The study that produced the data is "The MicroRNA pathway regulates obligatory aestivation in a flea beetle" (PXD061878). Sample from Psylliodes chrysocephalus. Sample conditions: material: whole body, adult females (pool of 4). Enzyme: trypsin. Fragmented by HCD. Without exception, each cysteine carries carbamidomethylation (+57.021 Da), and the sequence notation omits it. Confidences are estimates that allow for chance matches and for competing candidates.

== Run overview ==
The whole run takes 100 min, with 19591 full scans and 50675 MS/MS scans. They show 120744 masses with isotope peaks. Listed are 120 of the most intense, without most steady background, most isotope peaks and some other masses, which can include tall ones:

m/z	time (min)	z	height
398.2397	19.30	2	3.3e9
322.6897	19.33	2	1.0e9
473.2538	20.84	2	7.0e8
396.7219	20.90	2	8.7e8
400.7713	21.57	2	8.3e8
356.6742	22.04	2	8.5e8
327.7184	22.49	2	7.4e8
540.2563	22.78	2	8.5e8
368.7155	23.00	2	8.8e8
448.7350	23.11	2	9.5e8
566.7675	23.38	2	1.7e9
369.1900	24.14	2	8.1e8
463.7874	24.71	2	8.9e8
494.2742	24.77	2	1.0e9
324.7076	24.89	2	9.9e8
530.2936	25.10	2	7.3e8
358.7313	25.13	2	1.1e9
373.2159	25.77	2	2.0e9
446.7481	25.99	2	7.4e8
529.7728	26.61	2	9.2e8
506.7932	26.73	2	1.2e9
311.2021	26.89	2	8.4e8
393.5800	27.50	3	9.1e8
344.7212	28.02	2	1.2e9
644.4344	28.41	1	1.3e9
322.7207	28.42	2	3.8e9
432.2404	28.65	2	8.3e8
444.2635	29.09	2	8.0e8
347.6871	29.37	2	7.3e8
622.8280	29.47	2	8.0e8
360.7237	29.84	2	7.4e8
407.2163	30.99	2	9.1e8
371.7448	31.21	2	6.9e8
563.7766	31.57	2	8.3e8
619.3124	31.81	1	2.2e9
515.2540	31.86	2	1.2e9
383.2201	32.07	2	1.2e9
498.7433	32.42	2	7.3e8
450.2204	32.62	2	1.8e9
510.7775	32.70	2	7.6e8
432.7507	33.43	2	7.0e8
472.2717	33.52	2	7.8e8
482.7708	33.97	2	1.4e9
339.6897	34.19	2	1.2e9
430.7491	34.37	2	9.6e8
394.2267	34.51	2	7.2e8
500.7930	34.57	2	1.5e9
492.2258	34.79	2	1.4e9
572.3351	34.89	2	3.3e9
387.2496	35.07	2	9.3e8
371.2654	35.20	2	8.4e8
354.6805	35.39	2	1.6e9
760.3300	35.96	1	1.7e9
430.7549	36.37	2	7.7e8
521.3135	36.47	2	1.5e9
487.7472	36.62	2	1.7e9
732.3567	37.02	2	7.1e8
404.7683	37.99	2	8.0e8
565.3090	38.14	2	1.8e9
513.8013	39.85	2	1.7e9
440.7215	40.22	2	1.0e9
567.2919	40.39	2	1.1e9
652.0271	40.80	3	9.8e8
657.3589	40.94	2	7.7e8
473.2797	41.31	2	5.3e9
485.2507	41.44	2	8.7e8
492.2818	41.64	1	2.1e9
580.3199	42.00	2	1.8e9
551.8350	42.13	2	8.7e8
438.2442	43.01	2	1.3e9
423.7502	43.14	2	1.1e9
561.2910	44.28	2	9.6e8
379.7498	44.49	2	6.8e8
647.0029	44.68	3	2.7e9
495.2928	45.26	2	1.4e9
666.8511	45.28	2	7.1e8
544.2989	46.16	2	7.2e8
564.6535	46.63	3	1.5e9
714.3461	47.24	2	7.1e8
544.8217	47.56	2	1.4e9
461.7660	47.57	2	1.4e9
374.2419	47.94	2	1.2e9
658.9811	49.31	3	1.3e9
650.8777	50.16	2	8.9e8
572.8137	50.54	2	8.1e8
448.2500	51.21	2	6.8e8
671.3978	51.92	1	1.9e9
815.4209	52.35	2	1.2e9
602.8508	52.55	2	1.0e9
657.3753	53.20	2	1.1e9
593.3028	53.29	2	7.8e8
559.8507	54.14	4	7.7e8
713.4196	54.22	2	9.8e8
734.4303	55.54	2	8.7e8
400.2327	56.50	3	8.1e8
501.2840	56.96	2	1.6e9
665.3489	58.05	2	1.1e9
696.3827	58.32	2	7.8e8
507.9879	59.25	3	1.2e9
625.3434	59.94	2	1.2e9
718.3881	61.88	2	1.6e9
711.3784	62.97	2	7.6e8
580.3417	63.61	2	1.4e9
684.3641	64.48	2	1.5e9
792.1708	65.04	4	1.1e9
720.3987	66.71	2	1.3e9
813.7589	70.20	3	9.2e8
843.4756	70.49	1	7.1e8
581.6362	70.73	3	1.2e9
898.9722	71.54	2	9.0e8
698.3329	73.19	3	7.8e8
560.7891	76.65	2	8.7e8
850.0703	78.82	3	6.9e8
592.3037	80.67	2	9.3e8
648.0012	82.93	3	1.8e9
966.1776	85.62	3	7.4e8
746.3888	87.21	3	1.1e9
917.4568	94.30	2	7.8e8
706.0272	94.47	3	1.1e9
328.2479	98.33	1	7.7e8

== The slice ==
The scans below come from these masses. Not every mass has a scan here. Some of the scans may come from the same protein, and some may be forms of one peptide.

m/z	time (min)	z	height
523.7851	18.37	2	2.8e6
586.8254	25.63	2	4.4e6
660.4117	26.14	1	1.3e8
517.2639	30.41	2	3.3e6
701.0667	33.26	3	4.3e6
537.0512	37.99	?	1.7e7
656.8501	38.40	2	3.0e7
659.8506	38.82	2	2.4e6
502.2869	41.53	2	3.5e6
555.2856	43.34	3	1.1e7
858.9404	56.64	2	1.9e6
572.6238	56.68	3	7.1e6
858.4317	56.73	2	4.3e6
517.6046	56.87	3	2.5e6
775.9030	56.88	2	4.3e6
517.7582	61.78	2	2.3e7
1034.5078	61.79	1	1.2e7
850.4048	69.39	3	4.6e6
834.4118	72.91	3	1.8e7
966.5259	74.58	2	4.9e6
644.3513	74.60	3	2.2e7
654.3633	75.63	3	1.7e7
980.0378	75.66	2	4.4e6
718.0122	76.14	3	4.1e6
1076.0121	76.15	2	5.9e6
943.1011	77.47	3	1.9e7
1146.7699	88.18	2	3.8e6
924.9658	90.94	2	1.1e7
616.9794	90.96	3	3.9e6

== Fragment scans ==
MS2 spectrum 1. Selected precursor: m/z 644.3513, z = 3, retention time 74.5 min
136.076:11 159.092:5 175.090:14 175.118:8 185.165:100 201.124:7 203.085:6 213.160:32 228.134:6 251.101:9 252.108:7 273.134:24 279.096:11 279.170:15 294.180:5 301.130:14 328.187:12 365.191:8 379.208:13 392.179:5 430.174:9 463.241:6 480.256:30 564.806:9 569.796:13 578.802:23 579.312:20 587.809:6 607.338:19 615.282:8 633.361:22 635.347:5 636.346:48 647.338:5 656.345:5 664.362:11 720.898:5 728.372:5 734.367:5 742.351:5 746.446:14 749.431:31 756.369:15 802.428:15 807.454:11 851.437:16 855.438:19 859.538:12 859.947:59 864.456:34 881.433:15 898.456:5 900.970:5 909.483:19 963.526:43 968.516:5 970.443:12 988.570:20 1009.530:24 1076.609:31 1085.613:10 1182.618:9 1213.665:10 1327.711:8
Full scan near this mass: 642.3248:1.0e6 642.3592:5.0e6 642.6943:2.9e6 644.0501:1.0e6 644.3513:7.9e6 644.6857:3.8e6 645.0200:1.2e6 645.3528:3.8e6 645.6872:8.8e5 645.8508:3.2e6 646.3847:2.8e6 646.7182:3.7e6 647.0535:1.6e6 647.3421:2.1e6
Assignments:
185.165 → a2+
859.947 → y15++
636.346 → y6+
963.526 → y9+
864.456 → y8+
213.160 → b2+
1076.609 → y10+
749.431 → y7+
480.256 → y4+
607.338 → y11++
909.483 → y16++
855.438 → b7+
851.437 → y15-NH3++
802.428 → y14++
379.208 → y3+
328.187 → b3+
136.076 → Imm-Y
664.362 → y12++
279.096 → int DY
1213.665 → y11+
1182.618 → b10+
251.101 → int DY-CO
1327.711 → y12+
365.191 → int LNH
175.118 → y1+
252.108 → int NH
201.124 → int VT
228.134 → int LN
720.898 → y13++
392.179 → int DYL
968.516 → b8+
900.970 → y16-NH3++
Proposed peptide: IVDYLNHLVDLGVTGFR (confidence 0.99)

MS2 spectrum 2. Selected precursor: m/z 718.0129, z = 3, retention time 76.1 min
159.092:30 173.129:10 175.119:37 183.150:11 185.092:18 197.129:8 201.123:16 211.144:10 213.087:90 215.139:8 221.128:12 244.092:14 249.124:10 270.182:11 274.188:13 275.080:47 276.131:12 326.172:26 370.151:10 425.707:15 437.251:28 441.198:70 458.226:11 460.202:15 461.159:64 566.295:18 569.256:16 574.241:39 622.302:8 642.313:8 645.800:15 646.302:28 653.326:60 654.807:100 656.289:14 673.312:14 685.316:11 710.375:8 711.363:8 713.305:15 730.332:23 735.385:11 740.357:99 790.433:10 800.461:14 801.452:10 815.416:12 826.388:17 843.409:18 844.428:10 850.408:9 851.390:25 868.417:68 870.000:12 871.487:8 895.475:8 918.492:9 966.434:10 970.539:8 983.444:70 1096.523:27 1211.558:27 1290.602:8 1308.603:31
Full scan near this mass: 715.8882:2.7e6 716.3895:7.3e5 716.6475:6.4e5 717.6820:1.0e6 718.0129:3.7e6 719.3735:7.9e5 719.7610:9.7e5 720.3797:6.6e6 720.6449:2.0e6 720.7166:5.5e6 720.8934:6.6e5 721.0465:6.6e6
Assignments:
654.807 → y11++
740.357 → y6+
213.087 → int PD
983.444 → y8+
441.198 → int PDLD
868.417 → y7+
461.159 → b3+
653.326 → y5+
275.080 → b2+
574.241 → b4+
175.119 → y1+
1308.603 → y11+
159.092 → Imm-W
437.251 → y3+
646.302 → y11-H2O++ isotope
1211.558 → y10+
1096.523 → y9+
326.172 → int LPD
851.390 → y7-NH3+
730.332 → b6+
843.409 → b7+
566.295 → y4+
185.092 → int PD-CO
826.388 → b7-NH3+
569.256 → int PDLDQ
645.800 → y11-H2O++
425.707 → y7-H2O++
713.305 → b6-NH3+
460.202 → int CWL
673.312 → b5+
656.289 → b5-NH3+
244.092 → int DQ
274.188 → y2+
183.150 → int LP-CO
270.182 → int LVG
211.144 → int LP
850.408 → y7-H2O+
1290.602 → y11-H2O+
Proposed peptide: NCWLVGLPDLDQSSEYVR with an M+1 precursor (confidence 0.99)

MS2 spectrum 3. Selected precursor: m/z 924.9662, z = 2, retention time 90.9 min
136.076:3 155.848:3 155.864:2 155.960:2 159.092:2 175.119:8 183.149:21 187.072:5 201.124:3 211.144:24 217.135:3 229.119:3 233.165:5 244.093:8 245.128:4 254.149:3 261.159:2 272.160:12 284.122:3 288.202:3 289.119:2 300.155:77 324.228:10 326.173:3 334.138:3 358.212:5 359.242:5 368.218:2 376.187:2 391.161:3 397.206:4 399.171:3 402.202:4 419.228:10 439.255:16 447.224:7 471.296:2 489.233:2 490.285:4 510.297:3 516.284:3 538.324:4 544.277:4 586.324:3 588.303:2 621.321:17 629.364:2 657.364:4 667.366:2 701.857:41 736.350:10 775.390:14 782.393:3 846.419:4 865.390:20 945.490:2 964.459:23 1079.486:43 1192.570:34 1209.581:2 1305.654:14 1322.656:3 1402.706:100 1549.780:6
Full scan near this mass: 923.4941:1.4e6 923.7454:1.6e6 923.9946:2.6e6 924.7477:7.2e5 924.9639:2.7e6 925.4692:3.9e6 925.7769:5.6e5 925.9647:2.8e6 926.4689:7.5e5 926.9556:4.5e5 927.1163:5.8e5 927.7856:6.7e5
Assignments:
1402.706 → y12+
300.155 → b3+
1079.486 → y9+
701.857 → y12++
1192.570 → y10+
211.144 → int PL
964.459 → y8+
183.149 → int PL-CO
865.390 → y7+
621.321 → y5+
439.255 → int PLLD
1305.654 → y11+
775.390 → y13++
272.160 → a3+
736.350 → y6+
419.228 → a4+
324.228 → int PLL
175.119 → y1+
447.224 → b4+
1549.780 → y13+
233.165 → int IF-CO
187.072 → b2+
358.212 → int IFP
359.242 → y3+
538.324 → int PLLDV
245.128 → int FP
544.277 → b5+
657.364 → b6+
490.285 → y4+
217.135 → int FP-CO
288.202 → y2+
229.119 → int DI
201.124 → int DI-CO
516.284 → a5+
667.366 → int PLLDVE
261.159 → int IF
471.296 → int IFPL
376.187 → int DIF
629.364 → a6+
Proposed peptide: ADIFPLLDVEDMMALR (confidence 0.99)

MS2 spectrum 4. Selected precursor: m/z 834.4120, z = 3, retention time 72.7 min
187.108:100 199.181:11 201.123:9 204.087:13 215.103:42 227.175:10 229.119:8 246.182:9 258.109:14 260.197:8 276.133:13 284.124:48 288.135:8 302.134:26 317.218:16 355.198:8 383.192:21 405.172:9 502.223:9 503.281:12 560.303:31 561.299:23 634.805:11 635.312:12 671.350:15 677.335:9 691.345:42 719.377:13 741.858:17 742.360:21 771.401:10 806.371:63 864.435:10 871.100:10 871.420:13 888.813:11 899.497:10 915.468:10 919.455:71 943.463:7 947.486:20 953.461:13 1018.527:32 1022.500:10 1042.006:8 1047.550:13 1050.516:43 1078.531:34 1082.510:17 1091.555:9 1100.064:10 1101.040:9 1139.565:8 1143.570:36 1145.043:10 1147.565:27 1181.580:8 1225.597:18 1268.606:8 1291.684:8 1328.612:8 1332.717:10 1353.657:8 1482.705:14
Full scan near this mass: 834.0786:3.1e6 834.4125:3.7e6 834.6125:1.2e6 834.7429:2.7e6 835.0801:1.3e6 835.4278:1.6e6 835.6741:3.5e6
Assignments:
187.108 → a2+
919.455 → y9+
806.371 → y8+
284.124 → b3-H2O+
1050.516 → y19++
215.103 → b2+
691.345 → y7+
1143.570 → y21++
1078.531 → b10+
1018.527 → y10+
560.303 → y6+
1147.565 → y11+
302.134 → b3+
383.192 → b4-H2O+
742.360 → b13++ isotope
1225.597 → b11+
741.858 → b13++
317.218 → y3+
671.350 → b7+
258.109 → int QE
1482.705 → b13+
276.133 → int FQ
503.281 → y5+
915.468 → b9+
201.123 → int EV-CO
677.335 → b12++
246.182 → y2+
229.119 → int EV
1353.657 → b12+
1042.006 → y19-NH3++
Proposed peptide: DVSVGGRPFYFQEVIDMGGEAVK with an M+1 precursor (confidence 0.99)

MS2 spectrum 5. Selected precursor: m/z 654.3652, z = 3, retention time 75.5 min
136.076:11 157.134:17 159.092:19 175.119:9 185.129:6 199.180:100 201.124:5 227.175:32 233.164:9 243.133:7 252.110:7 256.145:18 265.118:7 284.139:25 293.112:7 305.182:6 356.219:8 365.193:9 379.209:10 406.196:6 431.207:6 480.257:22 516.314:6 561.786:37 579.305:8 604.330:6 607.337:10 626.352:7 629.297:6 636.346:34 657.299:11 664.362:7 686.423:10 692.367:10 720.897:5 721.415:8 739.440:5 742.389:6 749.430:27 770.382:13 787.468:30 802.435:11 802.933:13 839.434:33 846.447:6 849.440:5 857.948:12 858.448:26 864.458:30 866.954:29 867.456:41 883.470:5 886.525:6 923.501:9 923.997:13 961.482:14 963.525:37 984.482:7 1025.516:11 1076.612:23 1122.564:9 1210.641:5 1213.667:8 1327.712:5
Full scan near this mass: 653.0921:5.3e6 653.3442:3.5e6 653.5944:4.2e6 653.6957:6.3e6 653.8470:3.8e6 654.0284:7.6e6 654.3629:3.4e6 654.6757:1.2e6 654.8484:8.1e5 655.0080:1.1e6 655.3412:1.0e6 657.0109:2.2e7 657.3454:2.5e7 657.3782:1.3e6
Assignments:
199.180 → a2+
867.456 → y15++ isotope
963.525 → y9+
636.346 → y6+
227.175 → b2+
864.458 → y8+
866.954 → y15++
749.430 → y7+
858.448 → y15-NH3++
1076.612 → y10+
480.257 → y4+
923.997 → y16++ isotope
802.933 → y14++ isotope
857.948 → y15-H2O++
136.076 → Imm-Y
802.435 → y14++
379.209 → y3+
607.337 → y11++
923.501 → y16++
175.119 → y1+
365.193 → int LNH
1213.667 → y11+
356.219 → b3+
293.112 → int EY
265.118 → int EY-CO
664.362 → y12++
243.133 → int IE
252.110 → int NH
406.196 → int IEY
846.447 → y8-H2O+
883.470 → b7+
720.897 → y13++
1327.712 → y12+
201.124 → int VT
1210.641 → b10+
Proposed peptide: IIEYLNHLVDLGVTGFR with an M+2 precursor (confidence 0.99)

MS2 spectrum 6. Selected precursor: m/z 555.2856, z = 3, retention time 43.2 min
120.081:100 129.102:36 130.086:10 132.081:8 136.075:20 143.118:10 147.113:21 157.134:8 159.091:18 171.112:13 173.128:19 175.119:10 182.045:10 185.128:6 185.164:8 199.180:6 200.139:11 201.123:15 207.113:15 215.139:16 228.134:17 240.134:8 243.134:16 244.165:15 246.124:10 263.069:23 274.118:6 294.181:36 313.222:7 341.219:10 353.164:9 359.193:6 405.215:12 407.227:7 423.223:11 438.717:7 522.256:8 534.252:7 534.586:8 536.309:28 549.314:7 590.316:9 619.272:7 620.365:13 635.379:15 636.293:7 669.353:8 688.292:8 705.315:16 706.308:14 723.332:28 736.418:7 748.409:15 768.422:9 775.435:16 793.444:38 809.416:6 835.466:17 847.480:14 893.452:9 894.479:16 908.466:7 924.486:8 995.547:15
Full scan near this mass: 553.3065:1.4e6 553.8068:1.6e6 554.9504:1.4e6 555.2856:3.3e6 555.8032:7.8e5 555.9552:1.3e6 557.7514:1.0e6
Assignments:
120.081 → Imm-F
793.444 → y7+
294.181 → y2+
129.102 → y1-H2O+
536.309 → y4+
723.332 → b6+
147.113 → y1+
136.075 → Imm-Y
173.128 → int TV-CO
243.134 → int LE
775.435 → y7-H2O+
705.315 → b6-H2O+
215.139 → int LE-CO
635.379 → y5+
201.123 → int TV
706.308 → b6-NH3+
405.215 → y3-H2O+
423.223 → y3+
130.086 → y1-NH3+
353.164 → b6-H2O++
522.256 → b4+
636.293 → b5+
736.418 → y6+
619.272 → b5-NH3+
359.193 → b3+
Proposed peptide: KTEYNSFGTVLEFK with an M+1 precursor (confidence 0.99)

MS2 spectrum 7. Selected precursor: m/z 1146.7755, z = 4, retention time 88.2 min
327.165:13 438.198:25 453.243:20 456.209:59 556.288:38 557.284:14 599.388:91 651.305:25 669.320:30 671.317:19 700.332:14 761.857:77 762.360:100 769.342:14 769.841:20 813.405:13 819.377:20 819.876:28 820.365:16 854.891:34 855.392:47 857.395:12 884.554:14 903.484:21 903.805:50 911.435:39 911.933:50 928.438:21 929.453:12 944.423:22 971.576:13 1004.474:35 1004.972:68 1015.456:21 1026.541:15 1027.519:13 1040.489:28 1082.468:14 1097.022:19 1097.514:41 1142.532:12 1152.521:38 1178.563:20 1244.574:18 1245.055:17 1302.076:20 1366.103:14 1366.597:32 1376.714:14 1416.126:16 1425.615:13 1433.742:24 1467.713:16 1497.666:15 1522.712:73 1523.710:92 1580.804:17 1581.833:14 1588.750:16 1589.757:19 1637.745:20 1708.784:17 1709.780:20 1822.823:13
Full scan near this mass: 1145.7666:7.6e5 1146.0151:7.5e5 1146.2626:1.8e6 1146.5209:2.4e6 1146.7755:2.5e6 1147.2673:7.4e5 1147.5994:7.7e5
Assignments: no assignments
Proposed peptide: unassigned

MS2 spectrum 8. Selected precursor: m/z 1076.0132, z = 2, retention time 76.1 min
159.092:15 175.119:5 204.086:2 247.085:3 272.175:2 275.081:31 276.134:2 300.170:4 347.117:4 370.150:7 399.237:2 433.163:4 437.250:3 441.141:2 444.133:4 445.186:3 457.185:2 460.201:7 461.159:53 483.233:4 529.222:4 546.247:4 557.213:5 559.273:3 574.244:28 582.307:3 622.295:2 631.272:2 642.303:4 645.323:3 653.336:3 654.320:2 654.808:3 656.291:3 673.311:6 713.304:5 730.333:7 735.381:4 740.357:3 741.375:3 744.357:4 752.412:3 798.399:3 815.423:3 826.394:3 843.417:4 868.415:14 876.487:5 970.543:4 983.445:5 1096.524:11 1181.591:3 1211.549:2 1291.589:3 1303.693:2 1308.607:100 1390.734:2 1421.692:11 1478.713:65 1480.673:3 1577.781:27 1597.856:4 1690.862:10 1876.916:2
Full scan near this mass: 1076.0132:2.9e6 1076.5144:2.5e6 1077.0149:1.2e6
Assignments:
1308.607 → y11+
1478.713 → y13+
461.159 → b3+
275.081 → b2+
574.244 → b4+
1577.781 → y14+
159.092 → Imm-W
868.415 → y7+
1096.524 → y9+
1421.692 → y12+
1690.862 → y15+
730.333 → b6+
460.201 → int CWL
673.311 → b5+
983.445 → y8+
175.119 → y1+
713.304 → b6-NH3+
557.213 → b4-NH3+
843.417 → b7+
433.163 → a3+
444.133 → b3-NH3+
347.117 → int CW
300.170 → int WL
546.247 → a4+
815.423 → a7+
826.394 → b7-NH3+
437.250 → y3+
740.357 → y6+
1291.589 → y11-NH3+
247.085 → a2+
656.291 → b5-NH3+
559.273 → int CWLV
654.808 → y11++
1211.549 → y10+
399.237 → int WLV
272.175 → int WL-CO
Proposed peptide: NCWLVGLPDLDQSSEYVR (confidence 0.99)

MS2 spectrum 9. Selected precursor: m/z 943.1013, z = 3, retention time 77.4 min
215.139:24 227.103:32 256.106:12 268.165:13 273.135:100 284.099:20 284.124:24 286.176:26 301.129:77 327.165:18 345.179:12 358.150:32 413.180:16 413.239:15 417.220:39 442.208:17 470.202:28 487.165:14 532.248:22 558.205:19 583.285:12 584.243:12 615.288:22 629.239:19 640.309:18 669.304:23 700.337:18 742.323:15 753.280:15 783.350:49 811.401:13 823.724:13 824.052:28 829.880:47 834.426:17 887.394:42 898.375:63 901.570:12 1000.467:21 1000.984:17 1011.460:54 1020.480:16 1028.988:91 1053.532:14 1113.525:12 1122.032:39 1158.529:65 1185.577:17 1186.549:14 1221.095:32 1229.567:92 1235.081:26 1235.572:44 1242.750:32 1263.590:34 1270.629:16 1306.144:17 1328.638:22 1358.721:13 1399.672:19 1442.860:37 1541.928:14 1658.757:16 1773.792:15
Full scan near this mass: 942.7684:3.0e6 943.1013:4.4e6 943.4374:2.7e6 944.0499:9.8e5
Assignments:
273.135 → a2+
1229.567 → y10+
1028.988 → y19++
301.129 → b2+
1158.529 → y9+
898.375 → y7+
1011.460 → y8+
783.350 → y6+
829.880 → y15++
1235.572 → y22++ isotope
887.394 → y16++
417.220 → y3+
1122.032 → y20++
1263.590 → y23++
358.150 → b3+
227.103 → int PE
470.202 → int WGPE
824.052 → y22+++ isotope
1235.081 → y22++
284.124 → int GPE
669.304 → y5+
532.248 → y4+
1328.638 → y11+
615.288 → y10++
1000.467 → y18++
284.099 → b2-NH3+
1399.672 → y12+
700.337 → y12++
1658.757 → y15+
1020.480 → y19-NH3++
413.180 → int PEW
1773.792 → y16+
1186.549 → y21++
823.724 → y22+++
584.243 → b5+
1113.525 → y20-NH3++
583.285 → int PEWGL
Proposed peptide: NWGPEWGLLDGSDAVAFIDNHDNQR with an M+1 precursor (confidence 0.99)

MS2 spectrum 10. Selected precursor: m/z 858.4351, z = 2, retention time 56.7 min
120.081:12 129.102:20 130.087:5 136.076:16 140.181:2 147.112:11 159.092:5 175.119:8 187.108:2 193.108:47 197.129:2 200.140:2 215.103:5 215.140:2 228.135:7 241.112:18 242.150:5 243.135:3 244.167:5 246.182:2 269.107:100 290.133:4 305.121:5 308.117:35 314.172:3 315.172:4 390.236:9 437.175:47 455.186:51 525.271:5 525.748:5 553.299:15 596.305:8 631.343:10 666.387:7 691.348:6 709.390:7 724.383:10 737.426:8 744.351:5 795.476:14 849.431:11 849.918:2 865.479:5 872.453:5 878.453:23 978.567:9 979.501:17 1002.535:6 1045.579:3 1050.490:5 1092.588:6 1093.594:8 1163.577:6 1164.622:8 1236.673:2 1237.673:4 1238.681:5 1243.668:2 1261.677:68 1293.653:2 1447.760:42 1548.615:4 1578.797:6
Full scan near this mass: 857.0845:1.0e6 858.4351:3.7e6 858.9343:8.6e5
Assignments:
269.107 → b2+
1261.677 → y12+
455.186 → b3+
437.175 → b3-H2O+
1447.760 → y13+
129.102 → y1-H2O+
241.112 → a2+
136.076 → Imm-Y
553.299 → y5+
849.431 → precursor-H2O++
147.112 → y1+
631.343 → y12++
724.383 → y13++
390.236 → y4+
978.567 → y9+
1164.622 → y11+
596.305 → int PADLQA
737.426 → y7+
1093.594 → y10+
666.387 → y6+
1578.797 → y14+
1163.577 → b10+
159.092 → Imm-W
865.479 → y8+
1050.490 → b9+
130.087 → y1-NH3+
525.748 → b9++
525.271 → int PADLQ
242.150 → int LQ
849.918 → precursor-NH3++
1243.668 → y12-H2O+
187.108 → int SV
246.182 → y2+
Proposed peptide: HMWPADLQAIYGSVK (confidence 0.99)

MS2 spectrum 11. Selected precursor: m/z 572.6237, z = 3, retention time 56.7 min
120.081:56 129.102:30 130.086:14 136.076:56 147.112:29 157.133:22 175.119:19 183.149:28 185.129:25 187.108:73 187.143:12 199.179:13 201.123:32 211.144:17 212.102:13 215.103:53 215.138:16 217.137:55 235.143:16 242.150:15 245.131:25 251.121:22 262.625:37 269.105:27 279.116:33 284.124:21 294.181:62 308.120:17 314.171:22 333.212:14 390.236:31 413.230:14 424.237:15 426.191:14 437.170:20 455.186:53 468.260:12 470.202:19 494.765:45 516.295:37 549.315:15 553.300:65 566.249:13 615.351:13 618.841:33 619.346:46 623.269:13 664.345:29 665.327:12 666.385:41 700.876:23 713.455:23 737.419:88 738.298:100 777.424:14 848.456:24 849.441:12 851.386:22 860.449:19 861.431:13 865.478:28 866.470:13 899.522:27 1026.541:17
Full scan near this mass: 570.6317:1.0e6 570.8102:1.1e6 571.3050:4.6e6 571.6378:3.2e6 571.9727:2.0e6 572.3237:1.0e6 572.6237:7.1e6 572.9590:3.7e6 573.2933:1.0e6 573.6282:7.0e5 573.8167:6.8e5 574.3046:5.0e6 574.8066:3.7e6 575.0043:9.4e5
The same neutral mass as scan 10, in a different charge state and at about the same time. Recurring here: that scan's b2+, b3+, y1+, y4+, y5+, y6+, y7+ and y8+.
Assignments:
738.298 → b6+
737.419 → y7+
187.108 → y4-NH3++
553.300 → y5+
136.076 → Imm-Y
455.186 → b3+
666.385 → y6+
390.236 → y4+
129.102 → y1-H2O+
147.112 → y1+
865.478 → y8+
269.105 → b2+
848.456 → y8-NH3+
851.386 → b7+
284.124 → int PAD
437.170 → b3-H2O+
470.202 → int WPAD
424.237 → y8-H2O++
426.191 → b7++
130.086 → y1-NH3+
333.212 → y3+
623.269 → b5+
Proposed peptide: HMWPADLQAIYGSVK (confidence 0.99)

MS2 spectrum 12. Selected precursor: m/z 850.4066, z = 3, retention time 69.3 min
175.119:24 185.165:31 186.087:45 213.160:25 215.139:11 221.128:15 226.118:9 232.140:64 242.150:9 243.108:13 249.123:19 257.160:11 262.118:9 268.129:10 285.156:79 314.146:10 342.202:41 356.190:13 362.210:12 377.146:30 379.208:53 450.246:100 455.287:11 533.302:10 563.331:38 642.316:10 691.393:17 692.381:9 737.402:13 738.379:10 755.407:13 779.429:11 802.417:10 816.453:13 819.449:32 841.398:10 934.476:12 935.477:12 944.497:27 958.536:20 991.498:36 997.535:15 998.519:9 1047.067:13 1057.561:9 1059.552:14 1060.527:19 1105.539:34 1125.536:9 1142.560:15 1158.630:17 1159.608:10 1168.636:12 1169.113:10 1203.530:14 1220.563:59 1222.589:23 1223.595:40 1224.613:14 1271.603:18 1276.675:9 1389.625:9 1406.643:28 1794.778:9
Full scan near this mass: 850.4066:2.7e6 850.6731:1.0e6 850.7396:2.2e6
Assignments:
450.246 → y4+
285.156 → b3+
232.140 → y2+
1220.563 → y11+
379.208 → y3+
186.087 → b2+
563.331 → y5+
991.498 → y9+
1105.539 → y10+
819.449 → y7+
1406.643 → y12+
175.119 → y1+
691.393 → y6+
1142.560 → b11+
1203.530 → y11-NH3+
356.190 → b4+
737.402 → b8-H2O+
755.407 → b8+
935.477 → y8+ isotope
934.476 → y8+
257.160 → a3+
802.417 → y7-NH3+
642.316 → b7+
268.129 → b3-NH3+
738.379 → b8-NH3+
1389.625 → y12-NH3+
242.150 → int QI
1125.536 → b11-NH3+
Proposed peptide: NAVAGTQISNWWDNGDQQIAFGR with an M+1 precursor (confidence 0.99)

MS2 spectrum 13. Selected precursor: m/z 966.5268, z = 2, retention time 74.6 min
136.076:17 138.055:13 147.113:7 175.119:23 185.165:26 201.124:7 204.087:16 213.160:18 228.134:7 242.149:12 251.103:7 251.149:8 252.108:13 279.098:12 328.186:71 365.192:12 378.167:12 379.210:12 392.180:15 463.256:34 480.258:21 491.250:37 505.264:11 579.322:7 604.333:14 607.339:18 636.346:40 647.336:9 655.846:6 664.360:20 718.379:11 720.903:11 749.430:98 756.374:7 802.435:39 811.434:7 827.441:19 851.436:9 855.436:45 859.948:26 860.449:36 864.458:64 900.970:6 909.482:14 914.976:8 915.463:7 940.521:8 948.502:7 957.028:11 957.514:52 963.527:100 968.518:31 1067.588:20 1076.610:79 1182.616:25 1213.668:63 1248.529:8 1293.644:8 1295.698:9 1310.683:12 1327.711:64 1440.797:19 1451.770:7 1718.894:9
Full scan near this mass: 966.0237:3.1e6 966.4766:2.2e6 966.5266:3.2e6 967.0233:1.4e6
Assignments:
963.527 → y9+
749.430 → y7+
1076.610 → y10+
328.186 → b3+
1327.711 → y12+
864.458 → y8+
1213.668 → y11+
957.514 → precursor-NH3++
855.436 → b7+
636.346 → y6+
802.435 → y14++
491.250 → b4+
860.449 → y15++ isotope
463.256 → a4+
968.518 → b8+
859.948 → y15++
185.165 → a2+
1182.616 → b10+
175.119 → y1+
480.258 → y4+
1067.588 → b9+
664.360 → y12++
827.441 → a7+
1440.797 → y13+
213.160 → b2+
607.339 → y11++
136.076 → Imm-Y
392.180 → int DYL
604.333 → b5+
909.482 → y16++
252.108 → int NH
279.098 → int DY
365.192 → int LNH
378.167 → int VDY
379.210 → y3+
1310.683 → y12-NH3+
720.903 → y13++
718.379 → b6+
1295.698 → b11+
1718.894 → y15+
851.436 → y15-NH3++
251.149 → int HL
940.521 → a8+
251.103 → int DY-CO
201.124 → int VT
579.322 → y5+
228.134 → int LN
655.846 → y12-NH3++
900.970 → y16-NH3++
Proposed peptide: IVDYLNHLVDLGVTGFR with an M+1 precursor (confidence 0.99)

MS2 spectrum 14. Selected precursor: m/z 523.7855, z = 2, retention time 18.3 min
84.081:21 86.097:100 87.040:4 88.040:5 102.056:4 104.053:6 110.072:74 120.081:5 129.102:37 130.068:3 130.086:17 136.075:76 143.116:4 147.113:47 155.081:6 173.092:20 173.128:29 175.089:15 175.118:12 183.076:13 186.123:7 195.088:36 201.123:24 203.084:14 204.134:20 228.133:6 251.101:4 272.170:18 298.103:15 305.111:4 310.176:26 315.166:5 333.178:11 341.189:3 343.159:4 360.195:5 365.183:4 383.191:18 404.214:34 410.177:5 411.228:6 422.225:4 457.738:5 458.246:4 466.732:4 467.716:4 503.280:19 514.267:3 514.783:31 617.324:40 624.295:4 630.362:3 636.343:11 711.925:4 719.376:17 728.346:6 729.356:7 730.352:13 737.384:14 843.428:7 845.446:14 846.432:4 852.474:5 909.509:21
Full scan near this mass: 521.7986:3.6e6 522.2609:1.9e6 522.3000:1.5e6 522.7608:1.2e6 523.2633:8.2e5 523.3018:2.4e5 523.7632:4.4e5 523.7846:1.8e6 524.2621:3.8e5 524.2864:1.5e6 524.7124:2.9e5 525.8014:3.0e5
Assignments:
86.097 → Imm-L/I
136.075 → Imm-Y
110.072 → Imm-H
147.113 → y1+
129.102 → y1-H2O+
195.088 → b2+
514.783 → precursor-H2O++
310.176 → y2+
84.081 → Imm-K-NH3
909.509 → y9+
719.376 → b8-H2O+
130.086 → y1-NH3+
737.384 → b8+
636.343 → b7+
411.228 → y3+
410.177 → b5+
360.195 → b8-H2O++
852.474 → y8+
Proposed peptide: HGSGAILTYK (confidence 0.99)

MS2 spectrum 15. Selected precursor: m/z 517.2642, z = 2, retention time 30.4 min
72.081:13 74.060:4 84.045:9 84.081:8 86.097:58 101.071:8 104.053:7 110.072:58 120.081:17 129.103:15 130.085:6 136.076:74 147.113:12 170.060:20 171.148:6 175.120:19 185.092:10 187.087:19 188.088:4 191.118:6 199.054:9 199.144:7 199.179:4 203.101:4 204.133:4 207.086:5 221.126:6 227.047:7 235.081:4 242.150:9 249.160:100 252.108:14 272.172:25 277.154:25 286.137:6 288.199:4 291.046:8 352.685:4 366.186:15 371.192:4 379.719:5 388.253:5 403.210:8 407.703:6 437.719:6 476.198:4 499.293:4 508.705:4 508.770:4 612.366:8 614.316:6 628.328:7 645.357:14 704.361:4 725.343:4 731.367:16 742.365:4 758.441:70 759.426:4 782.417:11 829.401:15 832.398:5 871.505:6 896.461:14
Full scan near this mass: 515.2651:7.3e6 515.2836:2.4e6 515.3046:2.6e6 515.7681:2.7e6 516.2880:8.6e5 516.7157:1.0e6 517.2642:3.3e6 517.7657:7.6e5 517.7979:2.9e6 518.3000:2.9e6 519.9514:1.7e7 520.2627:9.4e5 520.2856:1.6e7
Assignments:
110.072 → Imm-H
86.097 → Imm-L/I
175.120 → y1+
120.081 → Imm-F
896.461 → y7+
252.108 → b2+
782.417 → y6+
84.045 → Imm-E-H2O
235.081 → b2-NH3+
Proposed peptide: HNFELAFR (confidence 0.90)

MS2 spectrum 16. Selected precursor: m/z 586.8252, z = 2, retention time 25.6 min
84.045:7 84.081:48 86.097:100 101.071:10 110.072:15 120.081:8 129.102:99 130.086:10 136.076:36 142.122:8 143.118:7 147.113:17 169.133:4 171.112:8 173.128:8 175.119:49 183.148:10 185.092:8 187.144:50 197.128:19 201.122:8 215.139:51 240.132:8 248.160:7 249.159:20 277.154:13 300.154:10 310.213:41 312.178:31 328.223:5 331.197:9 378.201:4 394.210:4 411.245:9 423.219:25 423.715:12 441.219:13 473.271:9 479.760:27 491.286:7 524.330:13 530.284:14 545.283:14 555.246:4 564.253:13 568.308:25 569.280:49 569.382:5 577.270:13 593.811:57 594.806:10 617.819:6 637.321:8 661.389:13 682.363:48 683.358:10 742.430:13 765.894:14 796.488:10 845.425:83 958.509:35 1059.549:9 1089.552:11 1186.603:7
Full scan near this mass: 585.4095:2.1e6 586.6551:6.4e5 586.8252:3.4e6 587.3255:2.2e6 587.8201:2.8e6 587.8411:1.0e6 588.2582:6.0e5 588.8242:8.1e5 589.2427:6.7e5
Assignments:
86.097 → Imm-L/I
845.425 → y6+
215.139 → b2+
187.144 → a2+
569.280 → y4+
175.119 → y1+
682.363 → y5+
310.213 → b3-H2O+
136.076 → Imm-Y
958.509 → y7+
312.178 → y2+
479.760 → y7++
423.219 → y6++
249.159 → int IY-CO
197.128 → b2-H2O+
110.072 → Imm-H
530.284 → y8++
441.219 → y3+
277.154 → int IY
101.071 → Imm-Q
1059.549 → y8+
473.271 → b4-H2O+
491.286 → b4+
84.045 → Imm-E-H2O
328.223 → b3+
378.201 → int TIY
Proposed peptide: LTIYIQEHR (confidence 0.99)

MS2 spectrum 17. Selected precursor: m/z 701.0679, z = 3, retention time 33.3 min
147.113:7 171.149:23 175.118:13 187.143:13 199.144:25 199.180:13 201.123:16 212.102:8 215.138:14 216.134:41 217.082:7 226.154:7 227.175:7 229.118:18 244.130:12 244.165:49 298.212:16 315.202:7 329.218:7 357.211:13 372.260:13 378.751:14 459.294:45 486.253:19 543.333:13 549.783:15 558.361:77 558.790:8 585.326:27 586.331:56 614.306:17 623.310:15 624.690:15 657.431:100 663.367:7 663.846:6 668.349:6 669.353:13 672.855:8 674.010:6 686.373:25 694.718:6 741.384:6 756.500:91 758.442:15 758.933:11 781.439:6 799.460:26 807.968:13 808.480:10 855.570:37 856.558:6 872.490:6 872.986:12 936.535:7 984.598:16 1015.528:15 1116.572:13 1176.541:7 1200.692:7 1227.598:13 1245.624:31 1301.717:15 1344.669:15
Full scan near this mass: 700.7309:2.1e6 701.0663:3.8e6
Assignments:
657.431 → y6+
756.500 → y7+
558.361 → y5+
586.331 → b5+ isotope
244.165 → y2+
459.294 → y4+
216.134 → int SK
855.570 → y8+
1245.624 → b11+
585.326 → b5+
799.460 → b7+
199.144 → int VV
686.373 → b6+
171.149 → int VV-CO
486.253 → b4+
229.118 → b2+
614.306 → b11-H2O++
201.123 → a2+
984.598 → y9+
298.212 → int VVV
758.442 → y14++
624.690 → y17+++
1344.669 → b12+
549.783 → b10-H2O++
623.310 → b11++
1301.717 → y12+
1015.528 → b9+
215.138 → int TI
378.751 → y7++
1227.598 → b11-H2O+
1116.572 → b10+
807.968 → y15++
372.260 → y3+
187.143 → int TI-CO
543.333 → y10++
357.211 → b3+
669.353 → b6-NH3+
872.986 → y16++ isotope
244.130 → int DK
672.855 → b12++
558.790 → b10++
147.113 → y1+
936.535 → y17++
1200.692 → y11+
329.218 → y6++
226.154 → y2-H2O+
217.082 → int TD
315.202 → int VSK
781.439 → b7-H2O+
872.490 → y16++
668.349 → b6-H2O+
694.718 → precursor-H2O+++
663.846 → b12-H2O++
Proposed peptide: IDKEVTITDTEVVVVSKPK with an M+1 precursor (confidence 0.99)

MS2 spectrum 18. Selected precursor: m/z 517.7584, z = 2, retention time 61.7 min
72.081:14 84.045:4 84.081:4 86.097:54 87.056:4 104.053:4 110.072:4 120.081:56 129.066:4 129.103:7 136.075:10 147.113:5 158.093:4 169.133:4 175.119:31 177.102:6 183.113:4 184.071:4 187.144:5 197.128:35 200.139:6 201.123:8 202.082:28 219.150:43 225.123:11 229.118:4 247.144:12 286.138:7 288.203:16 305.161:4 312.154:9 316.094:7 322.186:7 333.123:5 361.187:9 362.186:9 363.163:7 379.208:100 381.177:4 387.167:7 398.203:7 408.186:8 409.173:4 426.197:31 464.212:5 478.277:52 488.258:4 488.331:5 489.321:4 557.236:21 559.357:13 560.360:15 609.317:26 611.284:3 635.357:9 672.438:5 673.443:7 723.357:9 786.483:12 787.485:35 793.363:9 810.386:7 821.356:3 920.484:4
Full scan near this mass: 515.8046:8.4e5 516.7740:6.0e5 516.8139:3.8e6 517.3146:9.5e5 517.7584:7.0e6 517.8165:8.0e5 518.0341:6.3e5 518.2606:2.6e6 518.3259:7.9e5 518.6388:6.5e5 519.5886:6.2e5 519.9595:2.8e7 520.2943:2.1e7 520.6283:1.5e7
Assignments:
379.208 → y3+
120.081 → Imm-F
86.097 → Imm-L/I
478.277 → y4+
197.128 → a2+
426.197 → b4+
175.119 → y1+
202.082 → int SN
609.317 → y5+
557.236 → b5+
72.081 → Imm-V
225.123 → b2+
723.357 → y6+
312.154 → b3+
362.186 → y6++
793.363 → y7-NH3+
201.123 → int IS
408.186 → b4-H2O+
322.186 → y2+
810.386 → y7+
398.203 → a4+
333.123 → int SNM
158.093 → y1-NH3+
104.053 → Imm-M
409.173 → b4-NH3+
184.071 → int SN-H2O
84.045 → a1+
87.056 → Imm-N
183.113 → int IS-H2O
305.161 → y5++
Proposed peptide: [Gln->pyro-Glu]-QISNMVGFR (confidence 0.99)
Looks chimeric with: FVNLASLIR [z=2] - b2+ 247.144, y2+ 288.203, b3+ 361.187, y5+ 559.357, y6+ 672.438, y7+ 786.483

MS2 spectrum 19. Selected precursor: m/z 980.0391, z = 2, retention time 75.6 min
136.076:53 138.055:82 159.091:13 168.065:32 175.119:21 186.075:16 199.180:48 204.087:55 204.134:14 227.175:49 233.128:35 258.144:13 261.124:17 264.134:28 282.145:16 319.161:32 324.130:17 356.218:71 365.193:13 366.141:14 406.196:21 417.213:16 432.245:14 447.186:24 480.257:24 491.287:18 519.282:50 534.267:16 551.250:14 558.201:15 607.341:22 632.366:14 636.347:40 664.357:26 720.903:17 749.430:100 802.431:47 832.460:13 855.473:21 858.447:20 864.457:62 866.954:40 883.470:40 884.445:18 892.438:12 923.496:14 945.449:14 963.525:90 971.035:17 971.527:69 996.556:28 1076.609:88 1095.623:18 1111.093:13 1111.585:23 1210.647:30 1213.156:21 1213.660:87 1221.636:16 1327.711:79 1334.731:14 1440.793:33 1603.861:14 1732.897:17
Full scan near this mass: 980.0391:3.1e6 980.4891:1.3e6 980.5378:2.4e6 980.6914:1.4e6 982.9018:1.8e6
Assignments:
749.430 → y7+
963.525 → y9+
1076.609 → y10+
1213.660 → y11+
1327.711 → y12+
356.218 → b3+
971.527 → precursor-NH3++
864.457 → y8+
136.076 → Imm-Y
519.282 → b4+
227.175 → b2+
199.180 → a2+
802.431 → y14++
883.470 → b7+
636.347 → y6+
866.954 → y15++
1440.793 → y13+
1210.647 → b10+
996.556 → b8+
664.357 → y12++
480.257 → y4+
607.341 → y11++
406.196 → int IEY
175.119 → y1+
855.473 → a7+
858.447 → y15-NH3++
491.287 → a4+
1095.623 → b9+
720.903 → y13++
1732.897 → y15+
971.035 → precursor-H2O++
632.366 → b5+
1603.861 → y14+
923.496 → y16++
365.193 → int LNH
258.144 → int GVT
Proposed peptide: IIEYLNHLVDLGVTGFR (confidence 0.99)

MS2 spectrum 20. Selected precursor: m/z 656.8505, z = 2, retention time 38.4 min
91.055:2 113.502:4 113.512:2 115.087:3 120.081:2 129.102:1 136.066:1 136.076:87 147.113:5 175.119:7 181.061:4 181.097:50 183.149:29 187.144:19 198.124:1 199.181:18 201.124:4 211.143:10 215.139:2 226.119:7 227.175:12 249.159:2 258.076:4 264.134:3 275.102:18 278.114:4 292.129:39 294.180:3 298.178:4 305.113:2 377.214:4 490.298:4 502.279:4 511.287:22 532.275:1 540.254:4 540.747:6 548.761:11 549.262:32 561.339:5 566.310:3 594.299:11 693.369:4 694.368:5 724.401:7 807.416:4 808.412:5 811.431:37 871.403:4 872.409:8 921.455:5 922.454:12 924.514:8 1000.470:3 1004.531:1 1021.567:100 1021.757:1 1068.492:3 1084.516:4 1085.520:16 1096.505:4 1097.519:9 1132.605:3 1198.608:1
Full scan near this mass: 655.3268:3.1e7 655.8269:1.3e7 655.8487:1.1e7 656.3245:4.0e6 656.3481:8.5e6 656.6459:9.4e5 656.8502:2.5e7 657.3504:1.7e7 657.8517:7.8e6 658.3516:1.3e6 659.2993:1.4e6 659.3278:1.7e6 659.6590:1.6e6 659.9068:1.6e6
Assignments:
1021.567 → y9+
136.076 → Imm-Y
292.129 → b2+
811.431 → y7+
183.149 → int PI-CO
511.287 → y9++
187.144 → int LT-CO
275.102 → b2-NH3+
211.143 → int PI
924.514 → y8+
175.119 → y1+
226.119 → int QP
724.401 → y6+
561.339 → y5+
298.178 → int PIS
490.298 → y4+
201.124 → int IS
502.279 → y9-H2O++
377.214 → y3+
264.134 → a2+
1132.605 → y10-NH3+
566.310 → y10-H2O++
215.139 → int LT
198.124 → int QP-CO
532.275 → int PISYA
1004.531 → y9-NH3+
Proposed peptide: YQPISYALTTR (confidence 0.99)

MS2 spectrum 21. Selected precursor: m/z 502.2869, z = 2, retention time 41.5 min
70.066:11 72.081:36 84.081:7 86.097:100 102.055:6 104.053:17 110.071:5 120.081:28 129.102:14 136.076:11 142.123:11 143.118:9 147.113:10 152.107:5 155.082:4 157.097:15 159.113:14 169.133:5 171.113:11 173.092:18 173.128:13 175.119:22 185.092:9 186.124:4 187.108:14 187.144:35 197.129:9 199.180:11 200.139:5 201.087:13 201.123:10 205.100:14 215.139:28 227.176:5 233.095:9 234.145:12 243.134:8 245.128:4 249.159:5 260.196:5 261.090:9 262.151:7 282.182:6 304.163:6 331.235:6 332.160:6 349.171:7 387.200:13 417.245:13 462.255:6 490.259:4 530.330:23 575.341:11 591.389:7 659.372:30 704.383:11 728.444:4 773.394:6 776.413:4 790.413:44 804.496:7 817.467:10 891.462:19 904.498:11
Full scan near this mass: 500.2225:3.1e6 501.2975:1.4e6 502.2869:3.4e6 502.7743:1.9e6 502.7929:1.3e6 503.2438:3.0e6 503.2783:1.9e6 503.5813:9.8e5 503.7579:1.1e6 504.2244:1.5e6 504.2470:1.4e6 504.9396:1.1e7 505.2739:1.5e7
Assignments:
86.097 → Imm-L/I
72.081 → Imm-V
187.108 → b2+
129.102 → y1-H2O+
159.113 → a2+
234.145 → y2+
704.383 → y6+
575.341 → y5+
904.498 → y8+
147.113 → y1+
817.467 → y7+
349.171 → y3+
84.081 → Imm-K-NH3
462.255 → y4+
102.055 → Imm-E
282.182 → b3-H2O+
Proposed peptide: VSLEILDSK (confidence 0.99)
Looks chimeric with: LTMEILER [z=2] - y1+ 175.119, b2+ 215.139, y2+ 304.163, y3+ 417.245, y4+ 530.330, y5+ 659.372, y6+ 790.413, y7+ 891.462

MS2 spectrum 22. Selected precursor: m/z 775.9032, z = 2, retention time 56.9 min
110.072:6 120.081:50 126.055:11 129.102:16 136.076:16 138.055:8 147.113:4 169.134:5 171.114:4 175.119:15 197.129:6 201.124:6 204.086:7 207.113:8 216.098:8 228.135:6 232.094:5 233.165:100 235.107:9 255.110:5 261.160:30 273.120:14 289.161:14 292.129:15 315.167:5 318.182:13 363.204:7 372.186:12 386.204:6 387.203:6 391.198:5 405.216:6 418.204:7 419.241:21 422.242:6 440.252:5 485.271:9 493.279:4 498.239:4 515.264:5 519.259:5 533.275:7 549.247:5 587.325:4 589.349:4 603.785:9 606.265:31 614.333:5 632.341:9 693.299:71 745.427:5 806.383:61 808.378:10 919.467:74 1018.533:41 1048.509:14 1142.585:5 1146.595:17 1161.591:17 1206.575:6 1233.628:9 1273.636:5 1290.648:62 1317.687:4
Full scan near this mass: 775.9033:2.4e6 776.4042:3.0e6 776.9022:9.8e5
Assignments:
233.165 → a2+
919.467 → y8+
693.299 → y6+
1290.648 → y12+
806.383 → y7+
120.081 → Imm-F
1018.533 → y9+
606.265 → y5+
261.160 → b2+
1146.595 → y10+
175.119 → y1+
273.120 → int GSQ
289.161 → y2+
318.182 → b3+
372.186 → int GSQV
632.341 → b6+
1233.628 → y11+
216.098 → int SQ
533.275 → b5+
418.204 → y3+
201.124 → int LS
387.203 → b4-H2O+
405.216 → b4+
228.135 → int QV
386.204 → int IGSQ
549.247 → y4+
614.333 → b6-H2O+
255.110 → int GSQ-H2O
515.264 → b5-H2O+
745.427 → b7+
315.167 → int SQV
171.114 → int IG
Proposed peptide: FIGSQVLLSGMENR (confidence 0.99)
Looks chimeric with: AYGVLDENTGIPFR [z=2] - b2+ 235.107, b3+ 292.129, b4+ 391.198, y3+ 419.241, y5+ 589.349, y9+ 1048.509, y10+ 1161.591, y12+ 1317.687

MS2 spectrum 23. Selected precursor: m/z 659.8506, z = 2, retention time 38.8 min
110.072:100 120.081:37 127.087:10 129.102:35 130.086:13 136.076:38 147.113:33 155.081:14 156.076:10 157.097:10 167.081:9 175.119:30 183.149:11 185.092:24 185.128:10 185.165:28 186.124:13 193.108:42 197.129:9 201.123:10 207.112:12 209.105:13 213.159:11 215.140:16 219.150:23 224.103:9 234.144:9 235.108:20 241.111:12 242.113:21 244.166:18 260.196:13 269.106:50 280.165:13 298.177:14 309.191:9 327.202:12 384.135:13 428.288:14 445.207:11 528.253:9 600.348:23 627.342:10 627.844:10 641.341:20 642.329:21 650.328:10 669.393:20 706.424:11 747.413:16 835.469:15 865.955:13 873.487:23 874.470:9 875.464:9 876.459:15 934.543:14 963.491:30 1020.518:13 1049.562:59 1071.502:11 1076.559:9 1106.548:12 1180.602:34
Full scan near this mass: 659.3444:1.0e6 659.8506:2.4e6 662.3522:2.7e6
Assignments:
120.081 → Imm-F
963.491 → y8+
175.119 → y1+
600.348 → y5+
242.113 → b3+
747.413 → y6+
876.459 → y7+
155.081 → b2+
650.328 → precursor-H2O++
127.087 → a2+
224.103 → b3-H2O+
1076.559 → y9+
Proposed peptide: GPSISEFPSQIR with an M+1 precursor (confidence 0.90)

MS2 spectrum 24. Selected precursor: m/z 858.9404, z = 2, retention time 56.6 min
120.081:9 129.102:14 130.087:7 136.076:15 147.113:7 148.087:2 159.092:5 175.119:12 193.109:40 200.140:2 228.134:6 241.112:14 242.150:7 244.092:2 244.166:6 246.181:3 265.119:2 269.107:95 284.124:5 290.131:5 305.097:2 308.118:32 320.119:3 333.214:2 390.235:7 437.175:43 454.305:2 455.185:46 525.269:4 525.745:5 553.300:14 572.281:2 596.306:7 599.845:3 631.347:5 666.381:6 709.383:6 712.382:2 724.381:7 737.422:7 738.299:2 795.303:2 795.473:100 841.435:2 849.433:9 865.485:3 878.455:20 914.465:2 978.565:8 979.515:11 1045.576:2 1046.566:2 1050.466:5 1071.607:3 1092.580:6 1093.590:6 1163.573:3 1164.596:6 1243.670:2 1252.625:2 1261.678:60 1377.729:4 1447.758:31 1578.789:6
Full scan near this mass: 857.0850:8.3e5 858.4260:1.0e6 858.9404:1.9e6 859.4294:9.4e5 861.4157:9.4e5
Assignments:
269.107 → b2+
1261.678 → y12+
455.185 → b3+
437.175 → b3-H2O+
1447.758 → y13+
136.076 → Imm-Y
129.102 → y1-H2O+
241.112 → a2+
553.300 → y5+
849.433 → precursor-H2O++
978.565 → y9+
147.113 → y1+
724.381 → y13++
130.087 → y1-NH3+
390.235 → y4+
242.150 → int LQ
737.422 → y7+
596.306 → int PADLQA
666.381 → y6+
1093.590 → y10+
1578.789 → y14+
631.347 → y12++
159.092 → Imm-W
525.745 → b9++
284.124 → int PAD
525.269 → int PADLQ
1163.573 → b10+
865.485 → y8+
246.181 → y2+
738.299 → b6+
1243.670 → y12-H2O+
333.214 → y3+
Proposed peptide: HMWPADLQAIYGSVK with an M+1 precursor (confidence 0.90)

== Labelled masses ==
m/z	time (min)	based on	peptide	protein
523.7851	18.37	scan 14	HGSGAILTYK	Alpha-amylase (A0A9P0GIJ6)
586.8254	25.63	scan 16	LTIYIQEHR	Calponin-homology (CH) domain-containing protein (A0A9P0CZX9)
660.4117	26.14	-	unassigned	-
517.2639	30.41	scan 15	HNFELAFR	Calponin-homology (CH) domain-containing protein (A0A9P0CZX9)
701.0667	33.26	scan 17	IDKEVTITDTEVVVVSKPK with an M+1 precursor	Calponin-homology (CH) domain-containing protein (A0A9P0CZX9)
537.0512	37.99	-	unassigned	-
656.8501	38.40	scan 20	YQPISYALTTR	Alpha-amylase (A0A9P0GIJ6)
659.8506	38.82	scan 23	GPSISEFPSQIR with an M+1 precursor	Calponin-homology (CH) domain-containing protein (A0A9P0CZX9)
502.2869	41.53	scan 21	VSLEILDSK	Calponin-homology (CH) domain-containing protein (A0A9P0CZX9)
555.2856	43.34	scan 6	KTEYNSFGTVLEFK with an M+1 precursor	Alpha-amylase (A0A9P0GIJ6)
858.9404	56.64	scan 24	HMWPADLQAIYGSVK with an M+1 precursor	Alpha-amylase (A0A9P0GIJ6)
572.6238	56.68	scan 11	HMWPADLQAIYGSVK	Alpha-amylase (A0A9P0GIJ6)
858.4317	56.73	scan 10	HMWPADLQAIYGSVK	Alpha-amylase (A0A9P0GIJ6)
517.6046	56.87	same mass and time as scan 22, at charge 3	FIGSQVLLSGMENR	Calponin-homology (CH) domain-containing protein (A0A9P0CZX9)
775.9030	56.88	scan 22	FIGSQVLLSGMENR	Calponin-homology (CH) domain-containing protein (A0A9P0CZX9)
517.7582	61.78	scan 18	[Gln->pyro-Glu]-QISNMVGFR	Alpha-amylase (A0A9P0GIJ6)
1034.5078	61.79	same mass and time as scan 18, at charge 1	[Gln->pyro-Glu]-QISNMVGFR	Alpha-amylase (A0A9P0GIJ6)
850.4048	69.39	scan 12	NAVAGTQISNWWDNGDQQIAFGR with an M+1 precursor	Alpha-amylase (A0A9P0GIJ6)
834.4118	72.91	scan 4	DVSVGGRPFYFQEVIDMGGEAVK with an M+1 precursor	Alpha-amylase (A0A9P0GIJ6)
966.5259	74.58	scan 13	IVDYLNHLVDLGVTGFR with an M+1 precursor	Alpha-amylase (A0A9P0GIJ6)
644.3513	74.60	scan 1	IVDYLNHLVDLGVTGFR	Alpha-amylase (A0A9P0GIJ6)
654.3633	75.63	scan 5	IIEYLNHLVDLGVTGFR with an M+2 precursor	a variant or close relative of Alpha-amylase (A0A9P0GIJ6)
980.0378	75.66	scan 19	IIEYLNHLVDLGVTGFR	a variant or close relative of Alpha-amylase (A0A9P0GIJ6)
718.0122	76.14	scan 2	NCWLVGLPDLDQSSEYVR with an M+1 precursor	Alpha-amylase (A0A9P0GIJ6)
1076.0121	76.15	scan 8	NCWLVGLPDLDQSSEYVR	Alpha-amylase (A0A9P0GIJ6)
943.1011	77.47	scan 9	NWGPEWGLLDGSDAVAFIDNHDNQR with an M+1 precursor	Alpha-amylase (A0A9P0GIJ6)
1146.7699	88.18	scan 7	unassigned	-
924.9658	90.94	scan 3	ADIFPLLDVEDMMALR	Calponin-homology (CH) domain-containing protein (A0A9P0CZX9)
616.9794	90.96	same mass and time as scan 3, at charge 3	ADIFPLLDVEDMMALR	Calponin-homology (CH) domain-containing protein (A0A9P0CZX9)

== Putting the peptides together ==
- Scans 1, 2, 4, 5, 6, 8, 9, 10, 11, 12, 13, 14, 18, 19, 20 and 24: 11 peptides of Alpha-amylase (PSYICH_LOCUS12704, A0A9P0GIJ6) or of its close relatives.
- Scans 3, 15, 16, 17, 21, 22 and 23: 7 peptides of Calponin-homology (CH) domain-containing protein (PSYICH_LOCUS10313, A0A9P0CZX9). These scans cover residues 1350-1361, 1442-1460, 2261-2269, 2752-2760, 3299-3312, 3563-3570 and 3576-3591 of its 3614 residues.